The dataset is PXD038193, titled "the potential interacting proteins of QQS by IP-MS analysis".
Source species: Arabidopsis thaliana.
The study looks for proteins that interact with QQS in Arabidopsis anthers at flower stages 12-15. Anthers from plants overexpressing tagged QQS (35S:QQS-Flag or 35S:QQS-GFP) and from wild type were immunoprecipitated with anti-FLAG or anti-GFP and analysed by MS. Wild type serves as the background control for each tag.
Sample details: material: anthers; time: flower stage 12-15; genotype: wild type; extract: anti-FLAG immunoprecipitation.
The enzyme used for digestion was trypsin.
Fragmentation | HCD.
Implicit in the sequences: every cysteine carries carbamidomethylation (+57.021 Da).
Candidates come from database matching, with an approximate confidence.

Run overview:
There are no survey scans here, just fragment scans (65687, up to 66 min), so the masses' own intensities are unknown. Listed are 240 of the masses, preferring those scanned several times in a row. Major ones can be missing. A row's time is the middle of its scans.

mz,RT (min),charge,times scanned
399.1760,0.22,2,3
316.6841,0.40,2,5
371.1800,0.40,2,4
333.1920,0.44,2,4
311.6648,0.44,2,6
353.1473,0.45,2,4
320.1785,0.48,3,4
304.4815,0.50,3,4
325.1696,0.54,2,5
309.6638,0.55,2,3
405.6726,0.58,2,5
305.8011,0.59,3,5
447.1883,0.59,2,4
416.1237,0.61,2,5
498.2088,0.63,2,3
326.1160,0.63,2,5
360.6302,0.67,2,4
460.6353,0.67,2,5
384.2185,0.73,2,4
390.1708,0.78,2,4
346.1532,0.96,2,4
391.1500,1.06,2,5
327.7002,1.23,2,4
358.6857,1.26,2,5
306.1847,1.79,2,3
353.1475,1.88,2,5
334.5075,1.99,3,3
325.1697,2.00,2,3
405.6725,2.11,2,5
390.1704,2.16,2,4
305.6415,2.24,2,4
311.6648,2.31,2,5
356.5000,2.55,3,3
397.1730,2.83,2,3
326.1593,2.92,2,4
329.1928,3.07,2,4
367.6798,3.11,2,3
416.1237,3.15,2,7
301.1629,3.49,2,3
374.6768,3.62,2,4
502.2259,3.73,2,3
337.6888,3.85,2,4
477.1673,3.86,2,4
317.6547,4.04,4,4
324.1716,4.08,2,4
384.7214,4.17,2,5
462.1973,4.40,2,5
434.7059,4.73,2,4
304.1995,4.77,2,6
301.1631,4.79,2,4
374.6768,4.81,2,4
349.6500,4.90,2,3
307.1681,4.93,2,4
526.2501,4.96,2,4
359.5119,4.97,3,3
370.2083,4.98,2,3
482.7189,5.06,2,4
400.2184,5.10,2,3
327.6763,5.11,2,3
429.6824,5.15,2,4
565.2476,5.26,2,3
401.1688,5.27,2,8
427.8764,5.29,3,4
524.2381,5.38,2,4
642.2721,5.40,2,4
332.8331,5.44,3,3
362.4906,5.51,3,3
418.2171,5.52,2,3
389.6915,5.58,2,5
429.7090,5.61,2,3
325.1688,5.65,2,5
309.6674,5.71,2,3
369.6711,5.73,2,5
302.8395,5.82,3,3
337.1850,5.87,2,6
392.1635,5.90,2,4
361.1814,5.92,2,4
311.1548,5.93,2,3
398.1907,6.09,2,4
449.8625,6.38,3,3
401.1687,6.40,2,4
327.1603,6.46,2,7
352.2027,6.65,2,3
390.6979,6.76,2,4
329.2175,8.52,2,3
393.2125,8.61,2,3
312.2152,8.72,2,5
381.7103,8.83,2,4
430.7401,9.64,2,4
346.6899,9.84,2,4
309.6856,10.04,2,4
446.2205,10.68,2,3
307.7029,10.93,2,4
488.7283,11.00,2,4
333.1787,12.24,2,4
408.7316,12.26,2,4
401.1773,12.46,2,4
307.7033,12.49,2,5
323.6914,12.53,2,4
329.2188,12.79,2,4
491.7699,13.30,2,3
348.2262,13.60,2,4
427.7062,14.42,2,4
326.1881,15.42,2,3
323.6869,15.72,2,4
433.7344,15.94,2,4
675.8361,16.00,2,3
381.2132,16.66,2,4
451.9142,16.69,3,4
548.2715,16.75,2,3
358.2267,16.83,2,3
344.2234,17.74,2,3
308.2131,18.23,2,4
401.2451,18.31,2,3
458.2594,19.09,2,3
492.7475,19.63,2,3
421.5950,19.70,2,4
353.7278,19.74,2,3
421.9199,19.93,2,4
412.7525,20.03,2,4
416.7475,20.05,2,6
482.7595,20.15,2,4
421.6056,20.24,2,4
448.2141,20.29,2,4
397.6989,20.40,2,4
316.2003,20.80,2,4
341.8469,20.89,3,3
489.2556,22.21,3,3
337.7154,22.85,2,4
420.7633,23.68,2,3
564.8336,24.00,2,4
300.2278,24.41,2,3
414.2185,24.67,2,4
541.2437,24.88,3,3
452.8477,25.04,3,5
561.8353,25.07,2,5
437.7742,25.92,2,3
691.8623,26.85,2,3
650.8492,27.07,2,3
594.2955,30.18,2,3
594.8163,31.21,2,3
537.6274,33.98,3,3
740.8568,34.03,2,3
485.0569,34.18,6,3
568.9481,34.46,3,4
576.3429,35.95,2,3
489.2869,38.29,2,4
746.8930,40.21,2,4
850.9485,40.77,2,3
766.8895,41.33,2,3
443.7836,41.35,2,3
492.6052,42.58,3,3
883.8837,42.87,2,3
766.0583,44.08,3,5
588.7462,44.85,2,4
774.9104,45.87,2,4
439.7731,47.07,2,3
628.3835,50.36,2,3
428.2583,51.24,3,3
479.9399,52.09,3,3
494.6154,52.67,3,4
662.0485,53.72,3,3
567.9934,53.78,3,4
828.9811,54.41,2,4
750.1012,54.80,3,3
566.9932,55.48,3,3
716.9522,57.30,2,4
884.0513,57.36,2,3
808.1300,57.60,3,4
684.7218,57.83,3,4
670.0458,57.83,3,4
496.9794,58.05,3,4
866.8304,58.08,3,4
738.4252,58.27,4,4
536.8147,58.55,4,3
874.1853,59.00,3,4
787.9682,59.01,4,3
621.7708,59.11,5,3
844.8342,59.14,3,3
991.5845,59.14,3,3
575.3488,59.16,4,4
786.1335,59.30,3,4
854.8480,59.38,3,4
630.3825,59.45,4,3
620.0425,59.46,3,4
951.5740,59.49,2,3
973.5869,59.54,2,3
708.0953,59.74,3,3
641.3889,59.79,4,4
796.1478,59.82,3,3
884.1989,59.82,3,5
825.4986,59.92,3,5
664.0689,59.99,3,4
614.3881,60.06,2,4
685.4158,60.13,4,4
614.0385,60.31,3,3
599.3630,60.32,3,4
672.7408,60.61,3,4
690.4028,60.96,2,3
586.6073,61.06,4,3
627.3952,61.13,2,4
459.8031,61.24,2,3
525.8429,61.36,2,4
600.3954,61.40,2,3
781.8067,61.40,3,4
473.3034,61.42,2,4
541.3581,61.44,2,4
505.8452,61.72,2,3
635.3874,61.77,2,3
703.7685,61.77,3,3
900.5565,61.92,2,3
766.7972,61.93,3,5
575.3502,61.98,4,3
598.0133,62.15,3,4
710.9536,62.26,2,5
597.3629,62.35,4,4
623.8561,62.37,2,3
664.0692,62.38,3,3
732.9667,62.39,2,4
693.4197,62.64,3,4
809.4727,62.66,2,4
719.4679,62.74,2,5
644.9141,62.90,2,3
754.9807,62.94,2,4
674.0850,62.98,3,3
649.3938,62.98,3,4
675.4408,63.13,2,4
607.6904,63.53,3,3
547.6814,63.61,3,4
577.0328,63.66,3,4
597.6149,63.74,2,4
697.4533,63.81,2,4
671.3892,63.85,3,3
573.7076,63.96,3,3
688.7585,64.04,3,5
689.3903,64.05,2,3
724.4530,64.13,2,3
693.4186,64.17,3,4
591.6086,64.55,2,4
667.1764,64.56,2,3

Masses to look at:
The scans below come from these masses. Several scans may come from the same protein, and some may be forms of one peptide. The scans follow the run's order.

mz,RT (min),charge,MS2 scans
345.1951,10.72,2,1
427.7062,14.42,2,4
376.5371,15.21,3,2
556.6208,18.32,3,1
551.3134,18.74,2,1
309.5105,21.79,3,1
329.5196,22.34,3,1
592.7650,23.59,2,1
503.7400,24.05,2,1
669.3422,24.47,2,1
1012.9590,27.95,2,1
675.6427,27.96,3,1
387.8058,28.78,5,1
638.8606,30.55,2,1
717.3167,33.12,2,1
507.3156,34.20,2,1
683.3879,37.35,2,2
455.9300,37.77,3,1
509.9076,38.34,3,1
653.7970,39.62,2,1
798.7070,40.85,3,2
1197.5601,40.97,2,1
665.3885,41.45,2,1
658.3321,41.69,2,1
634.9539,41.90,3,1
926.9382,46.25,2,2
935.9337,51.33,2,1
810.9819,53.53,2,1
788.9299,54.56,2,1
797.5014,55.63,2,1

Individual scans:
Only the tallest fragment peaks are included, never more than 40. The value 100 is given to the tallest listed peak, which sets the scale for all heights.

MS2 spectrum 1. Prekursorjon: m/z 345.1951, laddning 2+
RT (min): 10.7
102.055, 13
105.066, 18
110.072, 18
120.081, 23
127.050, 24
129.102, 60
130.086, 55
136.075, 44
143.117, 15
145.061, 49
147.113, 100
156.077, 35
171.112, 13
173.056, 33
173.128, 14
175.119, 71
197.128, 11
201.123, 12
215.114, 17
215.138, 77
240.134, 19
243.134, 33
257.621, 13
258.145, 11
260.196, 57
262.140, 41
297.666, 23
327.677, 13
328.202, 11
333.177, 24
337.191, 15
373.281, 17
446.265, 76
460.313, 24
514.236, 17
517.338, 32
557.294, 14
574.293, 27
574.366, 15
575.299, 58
Identified fragments:
| m/z | ion |
|---|---|
| 129.102 | y1-H2O+ |
| 130.086 | y1-NH3+ |
| 145.061 | a2+ |
| 147.113 | y1+ |
| 173.056 | b2+ |
| 240.134 | GSL-H2O internal |
| 258.145 | GSL internal |
| 260.196 | y2+ |
| 373.281 | y3+ |
| 460.313 | y4+ |
| 517.338 | y5+ |
Peptide: DGGSLLK
Probability: 0.99
Alternatives: none found
Protein: MLP-like protein 423 (MLP423, Q93VR4)

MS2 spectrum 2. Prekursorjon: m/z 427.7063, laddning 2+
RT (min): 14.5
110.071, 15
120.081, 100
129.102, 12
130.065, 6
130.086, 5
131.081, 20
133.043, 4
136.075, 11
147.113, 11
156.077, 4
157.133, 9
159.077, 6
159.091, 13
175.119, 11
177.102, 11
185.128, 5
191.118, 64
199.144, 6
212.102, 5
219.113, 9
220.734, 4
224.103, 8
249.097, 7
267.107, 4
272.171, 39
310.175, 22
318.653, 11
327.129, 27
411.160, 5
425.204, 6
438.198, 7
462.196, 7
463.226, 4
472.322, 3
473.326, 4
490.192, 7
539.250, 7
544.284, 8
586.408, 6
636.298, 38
Identified fragments:
| m/z | ion |
|---|---|
| 120.081 | imm(F) |
| 129.102 | y1-H2O+ |
| 130.086 | y1-NH3+ |
| 136.075 | imm(Y) |
| 147.113 | y1+ |
| 191.118 | a2+ |
| 212.102 | PN internal |
| 219.113 | b2+ |
| 310.175 | y2+ |
| 318.653 | y5++ |
| 327.129 | PND internal |
| 425.204 | y3+ |
| 490.192 | PNDY internal |
| 539.250 | y4+ |
| 636.298 | y5+ |
Peptide: AFPNDYK
Probability: 0.98
Alternatives: none found
Protein: MLP-like protein 423 (MLP423, Q93VR4)

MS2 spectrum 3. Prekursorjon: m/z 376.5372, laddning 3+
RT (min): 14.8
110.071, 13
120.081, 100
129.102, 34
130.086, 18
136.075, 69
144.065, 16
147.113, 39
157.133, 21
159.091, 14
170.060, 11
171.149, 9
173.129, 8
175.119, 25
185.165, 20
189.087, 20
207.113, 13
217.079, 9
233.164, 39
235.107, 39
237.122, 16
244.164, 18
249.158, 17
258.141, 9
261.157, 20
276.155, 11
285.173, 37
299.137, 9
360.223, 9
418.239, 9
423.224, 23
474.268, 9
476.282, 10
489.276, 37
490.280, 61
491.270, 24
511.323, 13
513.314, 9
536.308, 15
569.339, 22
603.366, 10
Identified fragments:
| m/z | ion |
|---|---|
| 110.071 | imm(H) |
| 120.081 | imm(F) |
| 175.119 | y1+ |
| 185.165 | a2+ |
Peptide: VISFSHQGPR
Probability: 0.50
Alternatives: none found
Protein: AT-hook motif nuclear-localized protein 11 (AHL11, Q8L7L5), if the peptide is right

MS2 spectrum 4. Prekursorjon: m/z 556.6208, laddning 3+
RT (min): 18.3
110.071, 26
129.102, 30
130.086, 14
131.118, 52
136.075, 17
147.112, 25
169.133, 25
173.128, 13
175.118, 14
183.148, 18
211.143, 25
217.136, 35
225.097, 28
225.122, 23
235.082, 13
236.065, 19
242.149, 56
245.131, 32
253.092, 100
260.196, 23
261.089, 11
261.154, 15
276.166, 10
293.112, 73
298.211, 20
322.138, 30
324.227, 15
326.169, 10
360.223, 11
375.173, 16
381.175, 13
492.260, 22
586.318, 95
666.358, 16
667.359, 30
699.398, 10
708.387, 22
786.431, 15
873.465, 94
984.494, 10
Identified fragments:
| m/z | ion |
|---|---|
| 110.071 | imm(H) |
| 129.102 | y1-H2O+ |
| 130.086 | y1-NH3+ |
| 147.112 | y1+ |
| 225.097 | a2+ |
| 235.082 | b2-H2O+ |
| 253.092 | b2+ |
| 260.196 | y2+ |
| 324.227 | PLL internal |
| 708.387 | y12++ |
Peptide: DHPLLLESHDNHLK
Probability: 0.60
Alternatives: none found
Protein: Cytidine deaminase 1 (CDA1, O65896), if the peptide is right

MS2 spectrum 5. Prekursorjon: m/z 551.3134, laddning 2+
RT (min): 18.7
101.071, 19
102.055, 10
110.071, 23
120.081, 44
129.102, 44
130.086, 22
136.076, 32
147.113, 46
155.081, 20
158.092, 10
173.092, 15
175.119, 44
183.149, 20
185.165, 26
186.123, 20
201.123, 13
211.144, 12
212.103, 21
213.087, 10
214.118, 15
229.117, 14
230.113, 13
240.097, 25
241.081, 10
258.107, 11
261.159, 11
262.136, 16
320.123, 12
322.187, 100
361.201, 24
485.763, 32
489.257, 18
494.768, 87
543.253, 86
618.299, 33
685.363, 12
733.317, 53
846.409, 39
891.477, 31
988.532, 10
Identified fragments:
| m/z | ion |
|---|---|
| 129.102 | y1-H2O+ |
| 130.086 | y1-NH3+ |
| 147.113 | y1+ |
| 183.149 | a2+ |
| 211.144 | b2+ |
| 262.136 | y2+ |
| 485.763 | y10-H2O++ |
| 494.768 | y10++ |
| 891.477 | y9+ |
| 988.532 | y10+ |
Peptide: LPGTSTAIVDK
Probability: 0.99
Alternatives: none found
Protein: non-specific serine/threonine protein kinase (C24_LOCUS12355, A0A5S9XBI8)

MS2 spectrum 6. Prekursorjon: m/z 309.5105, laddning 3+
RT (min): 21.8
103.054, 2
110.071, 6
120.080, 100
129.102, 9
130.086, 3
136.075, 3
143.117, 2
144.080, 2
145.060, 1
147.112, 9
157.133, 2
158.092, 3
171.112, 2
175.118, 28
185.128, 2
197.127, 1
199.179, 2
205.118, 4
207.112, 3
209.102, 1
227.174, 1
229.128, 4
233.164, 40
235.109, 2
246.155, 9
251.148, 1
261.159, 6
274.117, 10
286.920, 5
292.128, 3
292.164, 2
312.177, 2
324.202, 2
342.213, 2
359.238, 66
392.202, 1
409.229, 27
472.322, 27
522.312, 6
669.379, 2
Identified fragments:
| m/z | ion |
|---|---|
| 110.071 | imm(H) |
| 120.080 | imm(F) |
| 143.117 | a2+ |
| 145.060 | GS internal |
| 158.092 | y1-NH3+ |
| 171.112 | b2+ |
| 175.118 | y1+ |
| 205.118 | y3++ |
| 207.112 | SF-CO internal |
| 233.164 | FL-CO internal |
| 235.109 | SF internal |
| 261.159 | FL internal |
| 274.117 | GSF-H2O internal |
| 292.128 | GSF internal |
| 312.177 | y2+ |
| 392.202 | y3-NH3+ |
| 409.229 | y3+ |
| 522.312 | y4+ |
| 669.379 | y5+ |
Peptide: LGSFLPHR
Probability: 0.99
Alternatives: none found
Protein: Cytidine deaminase 1 (CDA1, O65896)

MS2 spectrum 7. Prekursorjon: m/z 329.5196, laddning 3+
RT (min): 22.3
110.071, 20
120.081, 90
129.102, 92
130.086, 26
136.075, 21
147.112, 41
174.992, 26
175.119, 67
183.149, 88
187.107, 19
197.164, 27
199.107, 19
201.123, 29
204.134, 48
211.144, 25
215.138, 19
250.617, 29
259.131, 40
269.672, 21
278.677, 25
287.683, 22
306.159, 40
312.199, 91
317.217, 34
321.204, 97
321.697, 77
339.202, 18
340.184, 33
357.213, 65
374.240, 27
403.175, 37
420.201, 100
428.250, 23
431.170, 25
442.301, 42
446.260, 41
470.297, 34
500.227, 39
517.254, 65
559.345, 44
Identified fragments:
| m/z | ion |
|---|---|
| 175.119 | y1+ |
| 250.617 | y4-NH3++ |
| 259.131 | y4++ |
| 306.159 | y2+ |
| 339.202 | b3-H2O+ |
| 340.184 | b3-NH3+ |
| 357.213 | b3+ |
| 403.175 | y3-NH3+ |
| 420.201 | y3+ |
| 442.301 | a4+ |
| 470.297 | b4+ |
| 500.227 | y4-NH3+ |
| 517.254 | y4+ |
Peptide: KIDIPNMR
Probability: 0.99
Alternatives: none found
Protein: hypothetical protein (AT9943_LOCUS7709, A0A7G2EB68)

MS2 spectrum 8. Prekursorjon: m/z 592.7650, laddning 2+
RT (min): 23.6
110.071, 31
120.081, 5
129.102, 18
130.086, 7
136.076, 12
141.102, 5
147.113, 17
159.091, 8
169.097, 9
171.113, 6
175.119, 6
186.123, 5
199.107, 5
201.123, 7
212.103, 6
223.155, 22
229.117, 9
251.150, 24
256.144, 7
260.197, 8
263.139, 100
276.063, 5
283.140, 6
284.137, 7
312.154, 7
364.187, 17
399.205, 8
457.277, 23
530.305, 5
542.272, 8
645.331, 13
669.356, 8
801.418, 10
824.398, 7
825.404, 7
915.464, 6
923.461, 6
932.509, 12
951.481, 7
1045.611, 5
Identified fragments:
| m/z | ion |
|---|---|
| 136.076 | imm(Y) |
| 175.119 | y1+ |
| 276.063 | b2+ |
Peptide: CDLYQICGR
Probability: 0.90
Alternatives: none found
Protein: non-specific serine/threonine protein kinase (C24_LOCUS12355, A0A5S9XBI8)
Further peaks fit a co-eluting peptide: KFEHPWPANPDPNVK [z=3] - y1+ 147.113, y4+ 457.277, b4+ 542.272, y6+ 669.356, b6+ 825.404

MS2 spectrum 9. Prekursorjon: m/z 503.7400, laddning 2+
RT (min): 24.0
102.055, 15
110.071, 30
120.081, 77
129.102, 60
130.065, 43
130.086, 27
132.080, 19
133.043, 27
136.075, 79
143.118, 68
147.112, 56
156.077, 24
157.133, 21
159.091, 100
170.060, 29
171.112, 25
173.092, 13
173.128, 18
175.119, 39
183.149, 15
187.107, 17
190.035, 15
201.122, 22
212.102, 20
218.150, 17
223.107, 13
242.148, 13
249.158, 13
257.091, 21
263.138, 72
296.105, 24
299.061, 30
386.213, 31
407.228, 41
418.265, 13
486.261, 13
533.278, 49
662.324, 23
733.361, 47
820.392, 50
Identified fragments:
| m/z | ion |
|---|---|
| 102.055 | imm(E) |
| 120.081 | imm(F) |
| 159.091 | imm(W) |
| 175.119 | y1+ |
| 212.102 | GGP internal |
| 386.213 | y4+ |
| 533.278 | y5+ |
| 662.324 | y6+ |
| 733.361 | y7+ |
| 820.392 | y8+ |
Peptide: WSAEFGGPR
Probability: 0.99
Alternatives: none found
Protein: Protein GET4 (MDC12.19, Q6GKV1)

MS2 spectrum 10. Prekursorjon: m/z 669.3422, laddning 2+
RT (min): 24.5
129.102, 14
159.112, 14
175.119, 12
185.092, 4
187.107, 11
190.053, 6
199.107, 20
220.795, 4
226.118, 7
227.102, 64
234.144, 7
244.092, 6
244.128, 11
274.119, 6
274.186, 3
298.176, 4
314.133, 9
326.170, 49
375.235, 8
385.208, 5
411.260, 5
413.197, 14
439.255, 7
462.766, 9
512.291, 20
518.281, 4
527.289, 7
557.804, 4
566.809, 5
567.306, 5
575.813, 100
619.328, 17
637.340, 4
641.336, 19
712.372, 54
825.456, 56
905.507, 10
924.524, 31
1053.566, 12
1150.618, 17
Identified fragments:
| m/z | ion |
|---|---|
| 129.102 | y1-H2O+ |
| 190.053 | b1+ |
| 234.144 | y2+ |
| 637.340 | parent-CH4SO++ |
| 905.507 | y8+ |
Peptide: (+42.01)-M(+15.99)DKPSFVIQSK
Probability: 0.90
Alternatives: none found
Protein: Cytidine deaminase 1 (CDA1, O65896)
Further peaks fit a co-eluting peptide: VSPEVIAEHTVR [z=2] - y1+ 175.119, b2+ 187.107, y2+ 274.186, y3+ 375.235, y4+ 512.291, y5+ 641.336, y6+ 712.372, y7+ 825.456, y8+ 924.524, y9+ 1053.566, y10+ 1150.618

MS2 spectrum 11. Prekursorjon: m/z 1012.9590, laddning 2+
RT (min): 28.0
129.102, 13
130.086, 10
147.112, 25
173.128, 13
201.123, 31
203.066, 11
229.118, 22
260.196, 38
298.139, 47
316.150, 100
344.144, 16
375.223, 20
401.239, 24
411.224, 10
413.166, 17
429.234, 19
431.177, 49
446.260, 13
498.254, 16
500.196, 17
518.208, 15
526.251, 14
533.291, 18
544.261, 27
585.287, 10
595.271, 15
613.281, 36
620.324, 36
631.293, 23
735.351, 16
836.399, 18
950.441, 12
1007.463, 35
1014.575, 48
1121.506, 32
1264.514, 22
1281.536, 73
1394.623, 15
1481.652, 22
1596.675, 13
Identified fragments:
| m/z | ion |
|---|---|
| 129.102 | y1-H2O+ |
| 130.086 | y1-NH3+ |
| 147.112 | y1+ |
| 173.128 | a2+ |
| 201.123 | b2+ |
| 203.066 | SD internal |
| 229.118 | DL internal |
| 260.196 | y2+ |
| 298.139 | b3-H2O+ |
| 316.150 | b3+ |
| 344.144 | DLD internal |
| 375.223 | y3+ |
| 401.239 | a4+ |
| 411.224 | b4-H2O+ |
| 429.234 | b4+ |
| 431.177 | SDLD internal |
| 446.260 | y4+ |
| 526.251 | b5-H2O+ |
| 533.291 | y5+ |
| 544.261 | b5+ |
| 613.281 | b6-H2O+ |
| 620.324 | y6+ |
| 631.293 | b6+ |
| 735.351 | y7+ |
| 836.399 | y8+ |
| 950.441 | y9+ |
| 1007.463 | y10+ |
| 1121.506 | y11+ |
| 1264.514 | y12-NH3+ |
| 1281.536 | y12+ |
| 1394.623 | y13+ |
| 1481.652 | y14+ |
| 1596.675 | y15+ |
Peptide: ISDLDSICNGNTDSSADLK
Probability: 0.99
Alternatives: none found
Protein: Cytidine deaminase 1 (CDA1, O65896)

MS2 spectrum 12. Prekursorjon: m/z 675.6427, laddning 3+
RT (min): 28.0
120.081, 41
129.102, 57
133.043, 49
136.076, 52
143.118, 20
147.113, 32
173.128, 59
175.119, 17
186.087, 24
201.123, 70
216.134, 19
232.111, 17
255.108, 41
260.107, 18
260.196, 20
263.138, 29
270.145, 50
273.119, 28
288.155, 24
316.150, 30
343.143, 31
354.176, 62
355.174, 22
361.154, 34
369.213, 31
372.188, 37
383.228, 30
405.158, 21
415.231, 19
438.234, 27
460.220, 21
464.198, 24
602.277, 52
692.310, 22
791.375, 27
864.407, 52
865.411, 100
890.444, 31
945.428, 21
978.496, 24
The same neutral mass as scan 11, in a different charge state and at about the same time. Recurring here: scan 11's b2+, b3+, y1+ and y2+.
Identified fragments:
| m/z | ion |
|---|---|
| 129.102 | y1-H2O+ |
| 133.043 | imm(C(cam)) |
| 147.113 | y1+ |
| 173.128 | a2+ |
| 201.123 | b2+ |
| 260.196 | y2+ |
| 288.155 | a3+ |
| 316.150 | b3+ |
Peptide: ISDLDSICNGNTDSSADLK
Probability: 0.60
Alternatives: none found
Protein: Cytidine deaminase 1 (CDA1, O65896), if the peptide is right

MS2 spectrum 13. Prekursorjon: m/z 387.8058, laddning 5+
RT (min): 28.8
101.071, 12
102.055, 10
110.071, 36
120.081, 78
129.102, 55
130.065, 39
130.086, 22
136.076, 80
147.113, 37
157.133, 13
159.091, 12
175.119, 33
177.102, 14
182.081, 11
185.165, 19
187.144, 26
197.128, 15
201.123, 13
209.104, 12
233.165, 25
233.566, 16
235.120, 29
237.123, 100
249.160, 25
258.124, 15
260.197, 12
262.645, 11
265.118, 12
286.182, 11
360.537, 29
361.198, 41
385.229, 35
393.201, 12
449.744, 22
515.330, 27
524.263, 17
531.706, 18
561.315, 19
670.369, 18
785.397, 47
Identified fragments:
| m/z | ion |
|---|---|
| 102.055 | imm(E) |
| 110.071 | imm(H) |
| 120.081 | imm(F) |
| 129.102 | y1-H2O+ |
| 130.086 | y1-NH3+ |
| 147.113 | y1+ |
| 385.229 | y10+++ |
Peptide: TAHEIDDPHVIKDFAVK
Probability: 0.60
Alternatives: none found
Protein: MLP-like protein 423 (MLP423, Q93VR4), if the peptide is right

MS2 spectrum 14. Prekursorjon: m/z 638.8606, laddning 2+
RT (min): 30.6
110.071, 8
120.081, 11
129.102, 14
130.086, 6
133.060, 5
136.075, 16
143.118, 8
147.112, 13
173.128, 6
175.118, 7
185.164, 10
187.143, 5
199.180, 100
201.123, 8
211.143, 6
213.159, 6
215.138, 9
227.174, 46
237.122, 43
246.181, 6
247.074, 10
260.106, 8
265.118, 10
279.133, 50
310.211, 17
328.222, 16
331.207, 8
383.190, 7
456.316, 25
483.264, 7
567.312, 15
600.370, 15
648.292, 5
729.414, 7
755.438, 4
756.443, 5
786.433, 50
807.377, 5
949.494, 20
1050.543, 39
Identified fragments:
| m/z | ion |
|---|---|
| 129.102 | y1-H2O+ |
| 130.086 | y1-NH3+ |
| 136.075 | imm(Y) |
| 147.112 | y1+ |
| 185.164 | LV-CO internal |
| 187.143 | IT-CO internal |
| 199.180 | a2+ |
| 211.143 | PL internal |
| 213.159 | LV internal |
| 215.138 | IT internal |
| 227.174 | b2+ |
| 237.122 | TY-CO internal |
| 246.181 | y2+ |
| 265.118 | TY internal |
| 310.211 | b3-H2O+ |
| 328.222 | b3+ |
| 456.316 | y4+ |
| 600.370 | y6+ |
| 729.414 | y7+ |
| 786.433 | y8+ |
| 949.494 | y9+ |
| 1050.543 | y10+ |
Peptide: LITYGEGSPLVK
Probability: 0.99
Alternatives: none found
Protein: MLP-like protein 423 (MLP423, Q93VR4)

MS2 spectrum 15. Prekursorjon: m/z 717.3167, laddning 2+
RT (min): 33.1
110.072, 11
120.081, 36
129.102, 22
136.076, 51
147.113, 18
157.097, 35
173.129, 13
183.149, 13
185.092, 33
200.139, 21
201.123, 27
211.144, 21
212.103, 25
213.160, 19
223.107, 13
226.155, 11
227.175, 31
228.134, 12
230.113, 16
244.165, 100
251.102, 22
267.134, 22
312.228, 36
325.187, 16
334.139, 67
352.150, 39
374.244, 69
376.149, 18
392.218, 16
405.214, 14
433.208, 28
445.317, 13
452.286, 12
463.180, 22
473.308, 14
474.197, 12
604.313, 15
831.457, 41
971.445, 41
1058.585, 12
Identified fragments:
| m/z | ion |
|---|---|
| 120.081 | imm(F) |
| 129.102 | y1-H2O+ |
| 136.076 | imm(Y) |
| 147.113 | y1+ |
| 157.097 | a2+ |
| 185.092 | b2+ |
| 376.149 | PYD internal |
| 463.180 | b4+ |
| 971.445 | y9+ |
Peptide: SPYDPSSGDFSFK
Probability: 0.90
Alternatives: none found
Protein: non-specific serine/threonine protein kinase (C24_LOCUS12355, A0A5S9XBI8)
Further peaks fit a co-eluting peptide: AASFNIIPSSTGAAK [z=2] - b3+ 230.113, b6+ 604.313, y9+ 831.457, y11+ 1058.585

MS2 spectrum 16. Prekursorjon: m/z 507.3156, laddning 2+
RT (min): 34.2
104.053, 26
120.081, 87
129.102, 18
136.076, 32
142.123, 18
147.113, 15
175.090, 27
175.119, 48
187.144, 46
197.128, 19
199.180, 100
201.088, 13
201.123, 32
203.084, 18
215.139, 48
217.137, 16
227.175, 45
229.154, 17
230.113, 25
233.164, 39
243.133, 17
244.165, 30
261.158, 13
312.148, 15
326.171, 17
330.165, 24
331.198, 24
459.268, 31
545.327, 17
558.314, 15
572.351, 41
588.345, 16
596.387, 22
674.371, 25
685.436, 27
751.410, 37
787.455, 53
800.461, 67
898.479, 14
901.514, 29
Identified fragments:
| m/z | ion |
|---|---|
| 129.102 | y1-H2O+ |
| 147.113 | y1+ |
| 199.180 | a2+ |
| 227.175 | b2+ |
| 244.165 | y2+ |
| 331.198 | y3+ |
| 545.327 | y5+ |
| 674.371 | y6+ |
| 787.455 | y7+ |
Peptide: LLLETISPK
Probability: 0.99
Alternatives: none found
Protein: Cytidine deaminase 1 (CDA1, O65896)

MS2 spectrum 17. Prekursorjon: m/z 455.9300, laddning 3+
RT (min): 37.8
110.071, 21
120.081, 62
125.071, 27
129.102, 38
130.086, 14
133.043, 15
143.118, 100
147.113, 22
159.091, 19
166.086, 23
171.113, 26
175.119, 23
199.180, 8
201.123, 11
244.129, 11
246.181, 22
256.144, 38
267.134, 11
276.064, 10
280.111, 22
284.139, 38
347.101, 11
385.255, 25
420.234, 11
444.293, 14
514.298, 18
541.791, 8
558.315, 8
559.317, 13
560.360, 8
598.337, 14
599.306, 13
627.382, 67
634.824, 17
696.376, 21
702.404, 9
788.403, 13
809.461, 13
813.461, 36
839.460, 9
Identified fragments:
| m/z | ion |
|---|---|
| 110.071 | imm(H) |
| 129.102 | y1-H2O+ |
| 130.086 | y1-NH3+ |
| 143.118 | a2+ |
| 147.113 | y1+ |
| 171.113 | b2+ |
| 244.129 | SGV internal |
| 246.181 | y2+ |
| 420.234 | y7++ |
| 598.337 | y11++ |
| 702.404 | y6+ |
| 839.460 | y7+ |
Peptide: GLSGVLHVEVEVK
Probability: 0.90
Alternatives: none found
Protein: MLP-like protein 423 (MLP423, Q93VR4)
Further peaks fit a co-eluting peptide: VADCLLHDVGIR [z=3] - y1+ 175.119, y4+ 444.293, y5+ 559.317, y6+ 696.376, y7+ 809.461

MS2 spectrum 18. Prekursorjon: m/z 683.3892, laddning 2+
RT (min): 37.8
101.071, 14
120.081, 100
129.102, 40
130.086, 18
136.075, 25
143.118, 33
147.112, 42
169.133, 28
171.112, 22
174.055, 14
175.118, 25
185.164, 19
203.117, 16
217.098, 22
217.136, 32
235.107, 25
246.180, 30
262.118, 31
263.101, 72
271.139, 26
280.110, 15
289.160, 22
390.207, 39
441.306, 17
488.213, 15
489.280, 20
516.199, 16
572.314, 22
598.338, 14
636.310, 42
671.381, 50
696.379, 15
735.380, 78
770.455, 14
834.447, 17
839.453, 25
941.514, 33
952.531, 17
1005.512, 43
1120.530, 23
Same neutral mass as scan 17, at another charge and at about the same time. Recurring here: scan 17's b2+, y1+, y2+, y7+ and y11++.
Identified fragments:
| m/z | ion |
|---|---|
| 129.102 | y1-H2O+ |
| 130.086 | y1-NH3+ |
| 143.118 | a2+ |
| 147.112 | y1+ |
| 171.112 | b2+ |
| 246.180 | y2+ |
| 598.338 | y11++ |
| 839.453 | y7+ |
| 952.531 | y8+ |
Peptide: GLSGVLHVEVEVK
Probability: 0.90
Alternatives: none found
Protein: MLP-like protein 423 (MLP423, Q93VR4)

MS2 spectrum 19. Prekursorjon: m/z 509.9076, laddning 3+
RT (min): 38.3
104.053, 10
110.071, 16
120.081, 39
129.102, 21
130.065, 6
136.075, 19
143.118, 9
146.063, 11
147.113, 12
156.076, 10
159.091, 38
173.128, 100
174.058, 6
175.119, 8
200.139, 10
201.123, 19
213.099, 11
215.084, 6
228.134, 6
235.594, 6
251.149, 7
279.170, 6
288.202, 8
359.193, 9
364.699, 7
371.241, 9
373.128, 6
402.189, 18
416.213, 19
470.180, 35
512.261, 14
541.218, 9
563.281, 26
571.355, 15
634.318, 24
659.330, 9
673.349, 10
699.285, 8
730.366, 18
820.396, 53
Identified fragments:
| m/z | ion |
|---|---|
| 110.071 | imm(H) |
| 120.081 | imm(F) |
| 156.076 | y1+ |
| 213.099 | y2+ |
| 235.594 | y4++ |
| 251.149 | b2+ |
| 373.128 | y3+ |
| 470.180 | y4+ |
| 512.261 | b4+ |
| 541.218 | y5+ |
| 659.330 | b5+ |
| 699.285 | y7+ |
| 730.366 | b6+ |
Peptide: HLNFFAVSAAPCGH
Probability: 0.99
Alternatives: none found
Protein: Cytidine deaminase 1 (CDA1, O65896)

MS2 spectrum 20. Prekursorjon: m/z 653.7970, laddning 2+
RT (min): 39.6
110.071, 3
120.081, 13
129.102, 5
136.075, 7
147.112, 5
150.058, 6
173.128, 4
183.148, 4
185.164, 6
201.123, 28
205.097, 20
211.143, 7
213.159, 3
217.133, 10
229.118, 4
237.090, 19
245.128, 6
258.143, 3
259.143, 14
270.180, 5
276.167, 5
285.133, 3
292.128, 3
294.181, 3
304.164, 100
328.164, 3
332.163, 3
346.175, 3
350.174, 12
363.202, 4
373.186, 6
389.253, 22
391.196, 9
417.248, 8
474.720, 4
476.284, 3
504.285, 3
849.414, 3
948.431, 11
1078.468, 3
Identified fragments:
| m/z | ion |
|---|---|
| 120.081 | imm(F) |
| 129.102 | y1-H2O+ |
| 136.075 | imm(Y) |
| 147.112 | y1+ |
| 201.123 | a2+ |
| 229.118 | b2+ |
| 294.181 | y2+ |
| 389.253 | y3-H2O+ |
| 1078.468 | y8+ |
Peptide: VEDDYDYLFK
Probability: 0.90
Alternatives: none found
Protein: Ras-related protein RABA1b (RABA1B, Q39222)

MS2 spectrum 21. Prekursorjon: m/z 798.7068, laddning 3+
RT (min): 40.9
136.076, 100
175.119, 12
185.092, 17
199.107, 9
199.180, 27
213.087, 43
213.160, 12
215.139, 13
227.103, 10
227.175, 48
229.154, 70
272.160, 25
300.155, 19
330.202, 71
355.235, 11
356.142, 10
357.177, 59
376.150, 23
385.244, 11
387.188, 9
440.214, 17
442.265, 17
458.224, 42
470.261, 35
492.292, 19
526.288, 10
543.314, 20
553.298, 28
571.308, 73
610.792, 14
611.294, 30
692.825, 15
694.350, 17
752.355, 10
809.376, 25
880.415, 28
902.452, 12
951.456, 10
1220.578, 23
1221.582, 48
Identified fragments:
| m/z | ion |
|---|---|
| 175.119 | y1+ |
| 199.180 | a2+ |
| 227.175 | b2+ |
| 492.292 | y4+ |
| 694.350 | y6+ |
| 809.376 | y7+ |
| 880.415 | y8+ |
| 951.456 | y9+ |
Peptide: ILITDPNNSADSDSAADSDGFLR
Probability: 0.90
Alternatives: none found
Protein: Cytidine deaminase 1 (CDA1, O65896)

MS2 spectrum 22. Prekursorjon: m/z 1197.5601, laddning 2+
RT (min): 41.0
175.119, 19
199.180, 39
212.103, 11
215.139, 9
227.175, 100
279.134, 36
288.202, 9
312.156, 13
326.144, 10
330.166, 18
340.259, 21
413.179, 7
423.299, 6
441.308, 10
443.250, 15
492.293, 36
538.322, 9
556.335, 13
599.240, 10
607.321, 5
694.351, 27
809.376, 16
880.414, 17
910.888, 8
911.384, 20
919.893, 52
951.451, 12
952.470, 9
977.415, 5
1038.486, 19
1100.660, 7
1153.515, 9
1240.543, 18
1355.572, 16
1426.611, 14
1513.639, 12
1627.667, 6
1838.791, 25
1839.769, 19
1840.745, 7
Same neutral mass as scan 21, in a different charge state and at about the same time. Shared peaks include scan 21's b2+, y1+, y4+, y6+, y7+, y8+ and y9+.
Identified fragments:
| m/z | ion |
|---|---|
| 175.119 | y1+ |
| 199.180 | a2+ |
| 212.103 | PN internal |
| 215.139 | IT internal |
| 227.175 | b2+ |
| 288.202 | y2+ |
| 312.156 | ITD-H2O internal |
| 326.144 | PNN internal |
| 330.166 | ITD internal |
| 340.259 | b3+ |
| 413.179 | PNNS internal |
| 423.299 | b4-H2O+ |
| 441.308 | b4+ |
| 443.250 | LITD internal |
| 492.293 | y4+ |
| 538.322 | b5-H2O+ |
| 556.335 | b5+ |
| 599.240 | PNNSAD internal |
| 607.321 | y5+ |
| 694.351 | y6+ |
| 809.376 | y7+ |
| 880.414 | y8+ |
| 910.888 | y18-H2O++ |
| 911.384 | y18-NH3++ |
| 919.893 | y18++ |
| 951.451 | y9+ |
| 977.415 | y19++ |
| 1038.486 | y10+ |
| 1153.515 | y11+ |
| 1240.543 | y12+ |
| 1355.572 | y13+ |
| 1426.611 | y14+ |
| 1513.639 | y15+ |
| 1627.667 | y16+ |
| 1838.791 | y18+ |
Peptide: ILITDPNNSADSDSAADSDGFLR
Probability: 0.99
Alternatives: none found
Protein: Cytidine deaminase 1 (CDA1, O65896)

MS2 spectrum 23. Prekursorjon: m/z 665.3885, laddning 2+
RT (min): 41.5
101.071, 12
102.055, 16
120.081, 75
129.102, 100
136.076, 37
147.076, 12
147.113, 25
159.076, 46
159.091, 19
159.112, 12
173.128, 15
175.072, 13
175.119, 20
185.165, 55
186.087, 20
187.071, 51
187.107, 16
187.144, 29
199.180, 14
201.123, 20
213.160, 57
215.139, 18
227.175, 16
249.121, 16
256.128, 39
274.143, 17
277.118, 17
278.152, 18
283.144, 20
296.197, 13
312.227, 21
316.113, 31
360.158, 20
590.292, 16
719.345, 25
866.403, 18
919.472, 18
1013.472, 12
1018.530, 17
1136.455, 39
Identified fragments:
| m/z | ion |
|---|---|
| 102.055 | imm(E) |
| 129.102 | y1-H2O+ |
| 147.113 | y1+ |
| 185.165 | a2+ |
| 213.160 | b2+ |
| 312.227 | b3+ |
| 919.472 | y9+ |
Peptide: VIVVSIGEDIASK
Probability: 0.80
Alternatives: none found
Protein: AT-hook motif nuclear-localized protein 11 (AHL11, Q8L7L5), if the peptide is right

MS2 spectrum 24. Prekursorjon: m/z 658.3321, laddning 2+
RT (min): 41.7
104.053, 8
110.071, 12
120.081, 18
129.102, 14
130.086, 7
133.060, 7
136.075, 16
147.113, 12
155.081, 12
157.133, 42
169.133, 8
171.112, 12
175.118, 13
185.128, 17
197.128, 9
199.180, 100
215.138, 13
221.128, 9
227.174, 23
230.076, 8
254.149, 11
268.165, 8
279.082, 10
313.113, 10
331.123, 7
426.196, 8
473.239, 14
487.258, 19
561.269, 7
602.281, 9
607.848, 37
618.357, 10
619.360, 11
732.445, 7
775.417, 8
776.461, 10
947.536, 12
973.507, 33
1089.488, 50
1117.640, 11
Identified fragments:
| m/z | ion |
|---|---|
| 104.053 | imm(M) |
| 129.102 | y1-H2O+ |
| 130.086 | y1-NH3+ |
| 136.075 | imm(Y) |
| 147.113 | y1+ |
| 199.180 | a2+ |
| 227.174 | b2+ |
| 473.239 | y3+ |
| 602.281 | y4+ |
| 1089.488 | y9+ |
Peptide: IIGGEMLEYYK
Probability: 0.80
Alternatives: none found
Protein: MLP-like protein 423 (MLP423, Q93VR4), if the peptide is right

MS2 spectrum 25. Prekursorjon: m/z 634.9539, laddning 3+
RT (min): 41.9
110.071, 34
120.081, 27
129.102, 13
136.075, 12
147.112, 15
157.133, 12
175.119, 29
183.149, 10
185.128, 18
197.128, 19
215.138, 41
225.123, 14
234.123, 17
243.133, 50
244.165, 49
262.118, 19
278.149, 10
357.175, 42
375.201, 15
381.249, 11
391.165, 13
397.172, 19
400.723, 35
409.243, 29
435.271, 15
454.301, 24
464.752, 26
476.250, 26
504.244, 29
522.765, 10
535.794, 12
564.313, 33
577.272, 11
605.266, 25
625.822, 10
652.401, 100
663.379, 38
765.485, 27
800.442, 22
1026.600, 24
Identified fragments:
| m/z | ion |
|---|---|
| 129.102 | y1-H2O+ |
| 136.075 | imm(Y) |
| 147.112 | y1+ |
Peptide: SM(+15.99)SYSIIGGEM(+15.99)LEYYK
Probability: 0.50
Alternatives: KQAHETSEDDTQSSNPK with an M+1 precursor (0.15)
The fragments do not clearly separate these candidates.
Protein: MLP-like protein 423 (MLP423, Q93VR4), if the peptide is right

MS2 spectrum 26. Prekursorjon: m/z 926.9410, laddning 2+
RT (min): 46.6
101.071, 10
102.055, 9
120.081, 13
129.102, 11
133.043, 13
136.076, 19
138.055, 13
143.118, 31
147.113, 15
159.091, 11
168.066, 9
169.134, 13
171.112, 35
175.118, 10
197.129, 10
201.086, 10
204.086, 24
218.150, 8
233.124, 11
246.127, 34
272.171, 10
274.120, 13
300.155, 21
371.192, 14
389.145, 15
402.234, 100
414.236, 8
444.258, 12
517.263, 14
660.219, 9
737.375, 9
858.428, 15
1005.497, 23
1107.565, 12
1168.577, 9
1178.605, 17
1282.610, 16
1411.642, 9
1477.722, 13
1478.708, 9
Identified fragments:
| m/z | ion |
|---|---|
| 102.055 | imm(E) |
| 120.081 | imm(F) |
| 129.102 | y1-H2O+ |
| 136.076 | imm(Y) |
| 143.118 | a2+ |
| 147.113 | y1+ |
| 171.112 | b2+ |
| 201.086 | EA internal |
| 218.150 | y2+ |
| 300.155 | b3+ |
| 371.192 | b4+ |
| 402.234 | y4+ |
| 517.263 | y5+ |
| 858.428 | y8+ |
| 1005.497 | y9+ |
| 1282.610 | y11+ |
| 1411.642 | y12+ |
Peptide: GLEAAENYFNNLDPSAK
Probability: 0.99
Alternatives: none found
Protein: Pentatricopeptide repeat-containing protein At1g02370, mitochondrial (At1g02370, Q9FZ24)

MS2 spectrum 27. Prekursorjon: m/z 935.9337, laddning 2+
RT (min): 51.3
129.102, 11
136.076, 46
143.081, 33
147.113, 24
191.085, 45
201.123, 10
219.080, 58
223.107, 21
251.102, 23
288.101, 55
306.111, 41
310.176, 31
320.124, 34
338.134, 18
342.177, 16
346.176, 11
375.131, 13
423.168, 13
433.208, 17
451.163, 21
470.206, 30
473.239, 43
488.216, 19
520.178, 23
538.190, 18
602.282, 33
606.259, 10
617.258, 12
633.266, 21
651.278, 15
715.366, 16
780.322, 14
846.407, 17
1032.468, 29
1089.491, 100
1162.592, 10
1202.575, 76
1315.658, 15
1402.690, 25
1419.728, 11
Identified fragments:
| m/z | ion |
|---|---|
| 129.102 | y1-H2O+ |
| 136.076 | imm(Y) |
| 147.113 | y1+ |
| 191.085 | a2+ |
| 201.123 | SI internal |
| 219.080 | b2+ |
| 223.107 | SY-CO internal |
| 251.102 | SY internal |
| 288.101 | b3-H2O+ |
| 306.111 | b3+ |
| 310.176 | y2+ |
| 320.124 | SYS-H2O internal |
| 338.134 | SYS internal |
| 375.131 | GGEM internal |
| 451.163 | b4-H2O+ |
| 473.239 | y3+ |
| 602.282 | y4+ |
| 651.278 | b6-H2O+ |
| 715.366 | y5+ |
| 846.407 | y6+ |
| 1032.468 | y8+ |
| 1089.491 | y9+ |
| 1202.575 | y10+ |
| 1315.658 | y11+ |
| 1402.690 | y12+ |
Peptide: SMSYSIIGGEMLEYYK
Probability: 0.99
Alternatives: none found
Protein: MLP-like protein 423 (MLP423, Q93VR4)

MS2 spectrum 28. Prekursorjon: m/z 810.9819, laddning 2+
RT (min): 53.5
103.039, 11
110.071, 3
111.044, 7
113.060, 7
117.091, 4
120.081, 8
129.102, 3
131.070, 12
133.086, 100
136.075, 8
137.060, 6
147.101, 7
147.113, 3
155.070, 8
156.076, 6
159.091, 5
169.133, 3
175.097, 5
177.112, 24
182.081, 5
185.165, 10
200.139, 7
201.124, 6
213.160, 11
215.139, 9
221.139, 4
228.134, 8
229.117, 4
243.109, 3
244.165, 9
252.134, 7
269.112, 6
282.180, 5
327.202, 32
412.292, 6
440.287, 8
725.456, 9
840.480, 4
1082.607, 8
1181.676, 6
Identified fragments:
| m/z | ion |
|---|---|
| 129.102 | y1-H2O+ |
| 147.113 | y1+ |
| 185.165 | a2+ |
| 213.160 | b2+ |
| 244.165 | y2+ |
| 282.180 | PLA internal |
| 327.202 | b3+ |
| 412.292 | a4+ |
| 440.287 | b4+ |
| 725.456 | y7+ |
| 840.480 | y8+ |
| 1082.607 | y10+ |
| 1181.676 | y11+ |
Peptide: LVNLVEIDPLASIPK
Probability: 0.99
Alternatives: none found
Protein: U2 small nuclear ribonucleoprotein A' (U2A', P43333)

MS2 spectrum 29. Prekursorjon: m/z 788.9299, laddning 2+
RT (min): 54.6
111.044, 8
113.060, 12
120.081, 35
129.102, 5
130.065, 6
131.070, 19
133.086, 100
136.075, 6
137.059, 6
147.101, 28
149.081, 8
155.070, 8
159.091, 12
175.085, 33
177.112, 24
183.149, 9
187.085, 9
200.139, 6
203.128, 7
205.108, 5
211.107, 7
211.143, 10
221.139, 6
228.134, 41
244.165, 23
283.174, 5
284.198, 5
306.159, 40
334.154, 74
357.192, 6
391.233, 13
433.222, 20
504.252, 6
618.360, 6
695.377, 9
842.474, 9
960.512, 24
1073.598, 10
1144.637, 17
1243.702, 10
Identified fragments:
| m/z | ion |
|---|---|
| 120.081 | imm(F) |
| 129.102 | y1-H2O+ |
| 159.091 | imm(W) |
| 200.139 | IN-CO internal |
| 228.134 | IN internal |
| 244.165 | y2+ |
| 284.198 | VAL internal |
| 306.159 | a2+ |
| 334.154 | b2+ |
| 357.192 | WVA internal |
| 391.233 | y3+ |
| 433.222 | b3+ |
| 618.360 | y5+ |
| 960.512 | y9+ |
| 1073.598 | y10+ |
| 1144.637 | y11+ |
| 1243.702 | y12+ |
Peptide: FWVALGDGINLFPK
Probability: 0.99
Alternatives: none found
Protein: MLP-like protein 423 (MLP423, Q93VR4)

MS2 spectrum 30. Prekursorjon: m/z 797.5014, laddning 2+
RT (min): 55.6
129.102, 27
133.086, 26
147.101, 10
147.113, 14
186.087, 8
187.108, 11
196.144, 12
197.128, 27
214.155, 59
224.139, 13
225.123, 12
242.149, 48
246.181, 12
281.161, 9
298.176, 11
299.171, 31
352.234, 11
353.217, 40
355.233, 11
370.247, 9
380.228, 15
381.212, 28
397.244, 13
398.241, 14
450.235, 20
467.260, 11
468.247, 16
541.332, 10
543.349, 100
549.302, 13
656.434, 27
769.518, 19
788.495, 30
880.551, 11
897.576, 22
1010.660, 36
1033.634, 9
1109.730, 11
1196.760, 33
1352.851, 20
Identified fragments:
| m/z | ion |
|---|---|
| 129.102 | y1-H2O+ |
| 147.113 | y1+ |
| 187.108 | VS internal |
| 214.155 | a2+ |
| 224.139 | b2-H2O+ |
| 225.123 | b2-NH3+ |
| 242.149 | b2+ |
| 246.181 | y2+ |
| 281.161 | b3-H2O+ |
| 298.176 | LPS internal |
| 299.171 | b3+ |
| 355.233 | IQL internal |
| 370.247 | a4+ |
| 380.228 | b4-H2O+ |
| 381.212 | b4-NH3+ |
| 397.244 | PSLV internal |
| 398.241 | b4+ |
| 467.260 | b5-H2O+ |
| 468.247 | b5-NH3+ |
| 543.349 | y5+ |
| 656.434 | y6+ |
| 769.518 | y7+ |
| 788.495 | parent-H2O++ |
| 880.551 | y8-NH3+ |
| 897.576 | y8+ |
| 1010.660 | y9+ |
| 1033.634 | b10-H2O+ |
| 1109.730 | y10+ |
| 1196.760 | y11+ |
| 1352.851 | y13+ |
Peptide: QLGVSVIQLLPSLVK
Probability: 0.99
Alternatives: none found
Protein: Cytidine deaminase 1 (CDA1, O65896)

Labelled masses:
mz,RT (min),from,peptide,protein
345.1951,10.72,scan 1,DGGSLLK,MLP423
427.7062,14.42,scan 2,AFPNDYK,MLP423
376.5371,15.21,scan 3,VISFSHQGPR (uncertain),"AHL11, if the peptide is right"
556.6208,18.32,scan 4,DHPLLLESHDNHLK (uncertain),"CDA1, if the peptide is right"
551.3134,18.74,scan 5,LPGTSTAIVDK,non-specific serine/threonine protein kinase (A0A5S9XBI8)
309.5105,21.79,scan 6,LGSFLPHR,CDA1
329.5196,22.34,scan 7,KIDIPNMR,hypothetical protein (A0A7G2EB68)
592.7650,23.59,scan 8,CDLYQICGR,non-specific serine/threonine protein kinase (A0A5S9XBI8)
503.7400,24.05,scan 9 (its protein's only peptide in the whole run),WSAEFGGPR,MDC12.19 (rests on one peptide)
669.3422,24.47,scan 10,(+42.01)-M(+15.99)DKPSFVIQSK,CDA1
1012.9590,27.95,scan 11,ISDLDSICNGNTDSSADLK,CDA1
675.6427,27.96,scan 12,ISDLDSICNGNTDSSADLK (uncertain),"CDA1, if the peptide is right"
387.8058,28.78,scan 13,TAHEIDDPHVIKDFAVK (uncertain),"MLP423, if the peptide is right"
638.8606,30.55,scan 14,LITYGEGSPLVK,MLP423
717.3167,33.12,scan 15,SPYDPSSGDFSFK,non-specific serine/threonine protein kinase (A0A5S9XBI8)
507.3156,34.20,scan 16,LLLETISPK,CDA1
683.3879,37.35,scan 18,GLSGVLHVEVEVK,MLP423
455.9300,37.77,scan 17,GLSGVLHVEVEVK,MLP423
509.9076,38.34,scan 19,HLNFFAVSAAPCGH,CDA1
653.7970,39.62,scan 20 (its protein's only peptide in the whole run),VEDDYDYLFK,RABA1B (rests on one peptide)
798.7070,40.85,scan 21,ILITDPNNSADSDSAADSDGFLR,CDA1
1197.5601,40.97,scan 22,ILITDPNNSADSDSAADSDGFLR,CDA1
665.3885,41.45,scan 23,VIVVSIGEDIASK (uncertain),"AHL11, if the peptide is right"
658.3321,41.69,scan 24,IIGGEMLEYYK (uncertain),"MLP423, if the peptide is right"
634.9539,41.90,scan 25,SM(+15.99)SYSIIGGEM(+15.99)LEYYK (uncertain),"MLP423, if the peptide is right"
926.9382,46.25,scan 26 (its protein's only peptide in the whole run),GLEAAENYFNNLDPSAK,At1g02370 (rests on one peptide)
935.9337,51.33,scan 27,SMSYSIIGGEMLEYYK,MLP423
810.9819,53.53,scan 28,LVNLVEIDPLASIPK,U2A'
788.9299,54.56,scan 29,FWVALGDGINLFPK,MLP423
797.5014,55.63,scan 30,QLGVSVIQLLPSLVK,CDA1

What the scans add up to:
- Scans 1, 2, 14, 17, 18, 27 and 29: 6 peptides of MLP-like protein 423 (MLP423, Q93VR4). These scans cover residues 2-14, 20-40, 57-68, 83-98 and 110-116 of its 155 residues. Scans 13, 24 and 25 may belong here too.
- Scans 5, 8 and 15: 3 peptides of non-specific serine/threonine protein kinase (C24_LOCUS12355, A0A5S9XBI8). These scans cover residues 193-205, 306-314 and 371-381 of its 441 residues.
- Scans 6, 10, 11, 16, 19, 21, 22 and 30: 7 peptides of Cytidine deaminase 1 (CDA1, O65896). These scans cover residues 1-11, 19-33, 93-106, 122-152, 176-194 and 282-290 of its 301 residues. Scans 4 and 12 may belong here too.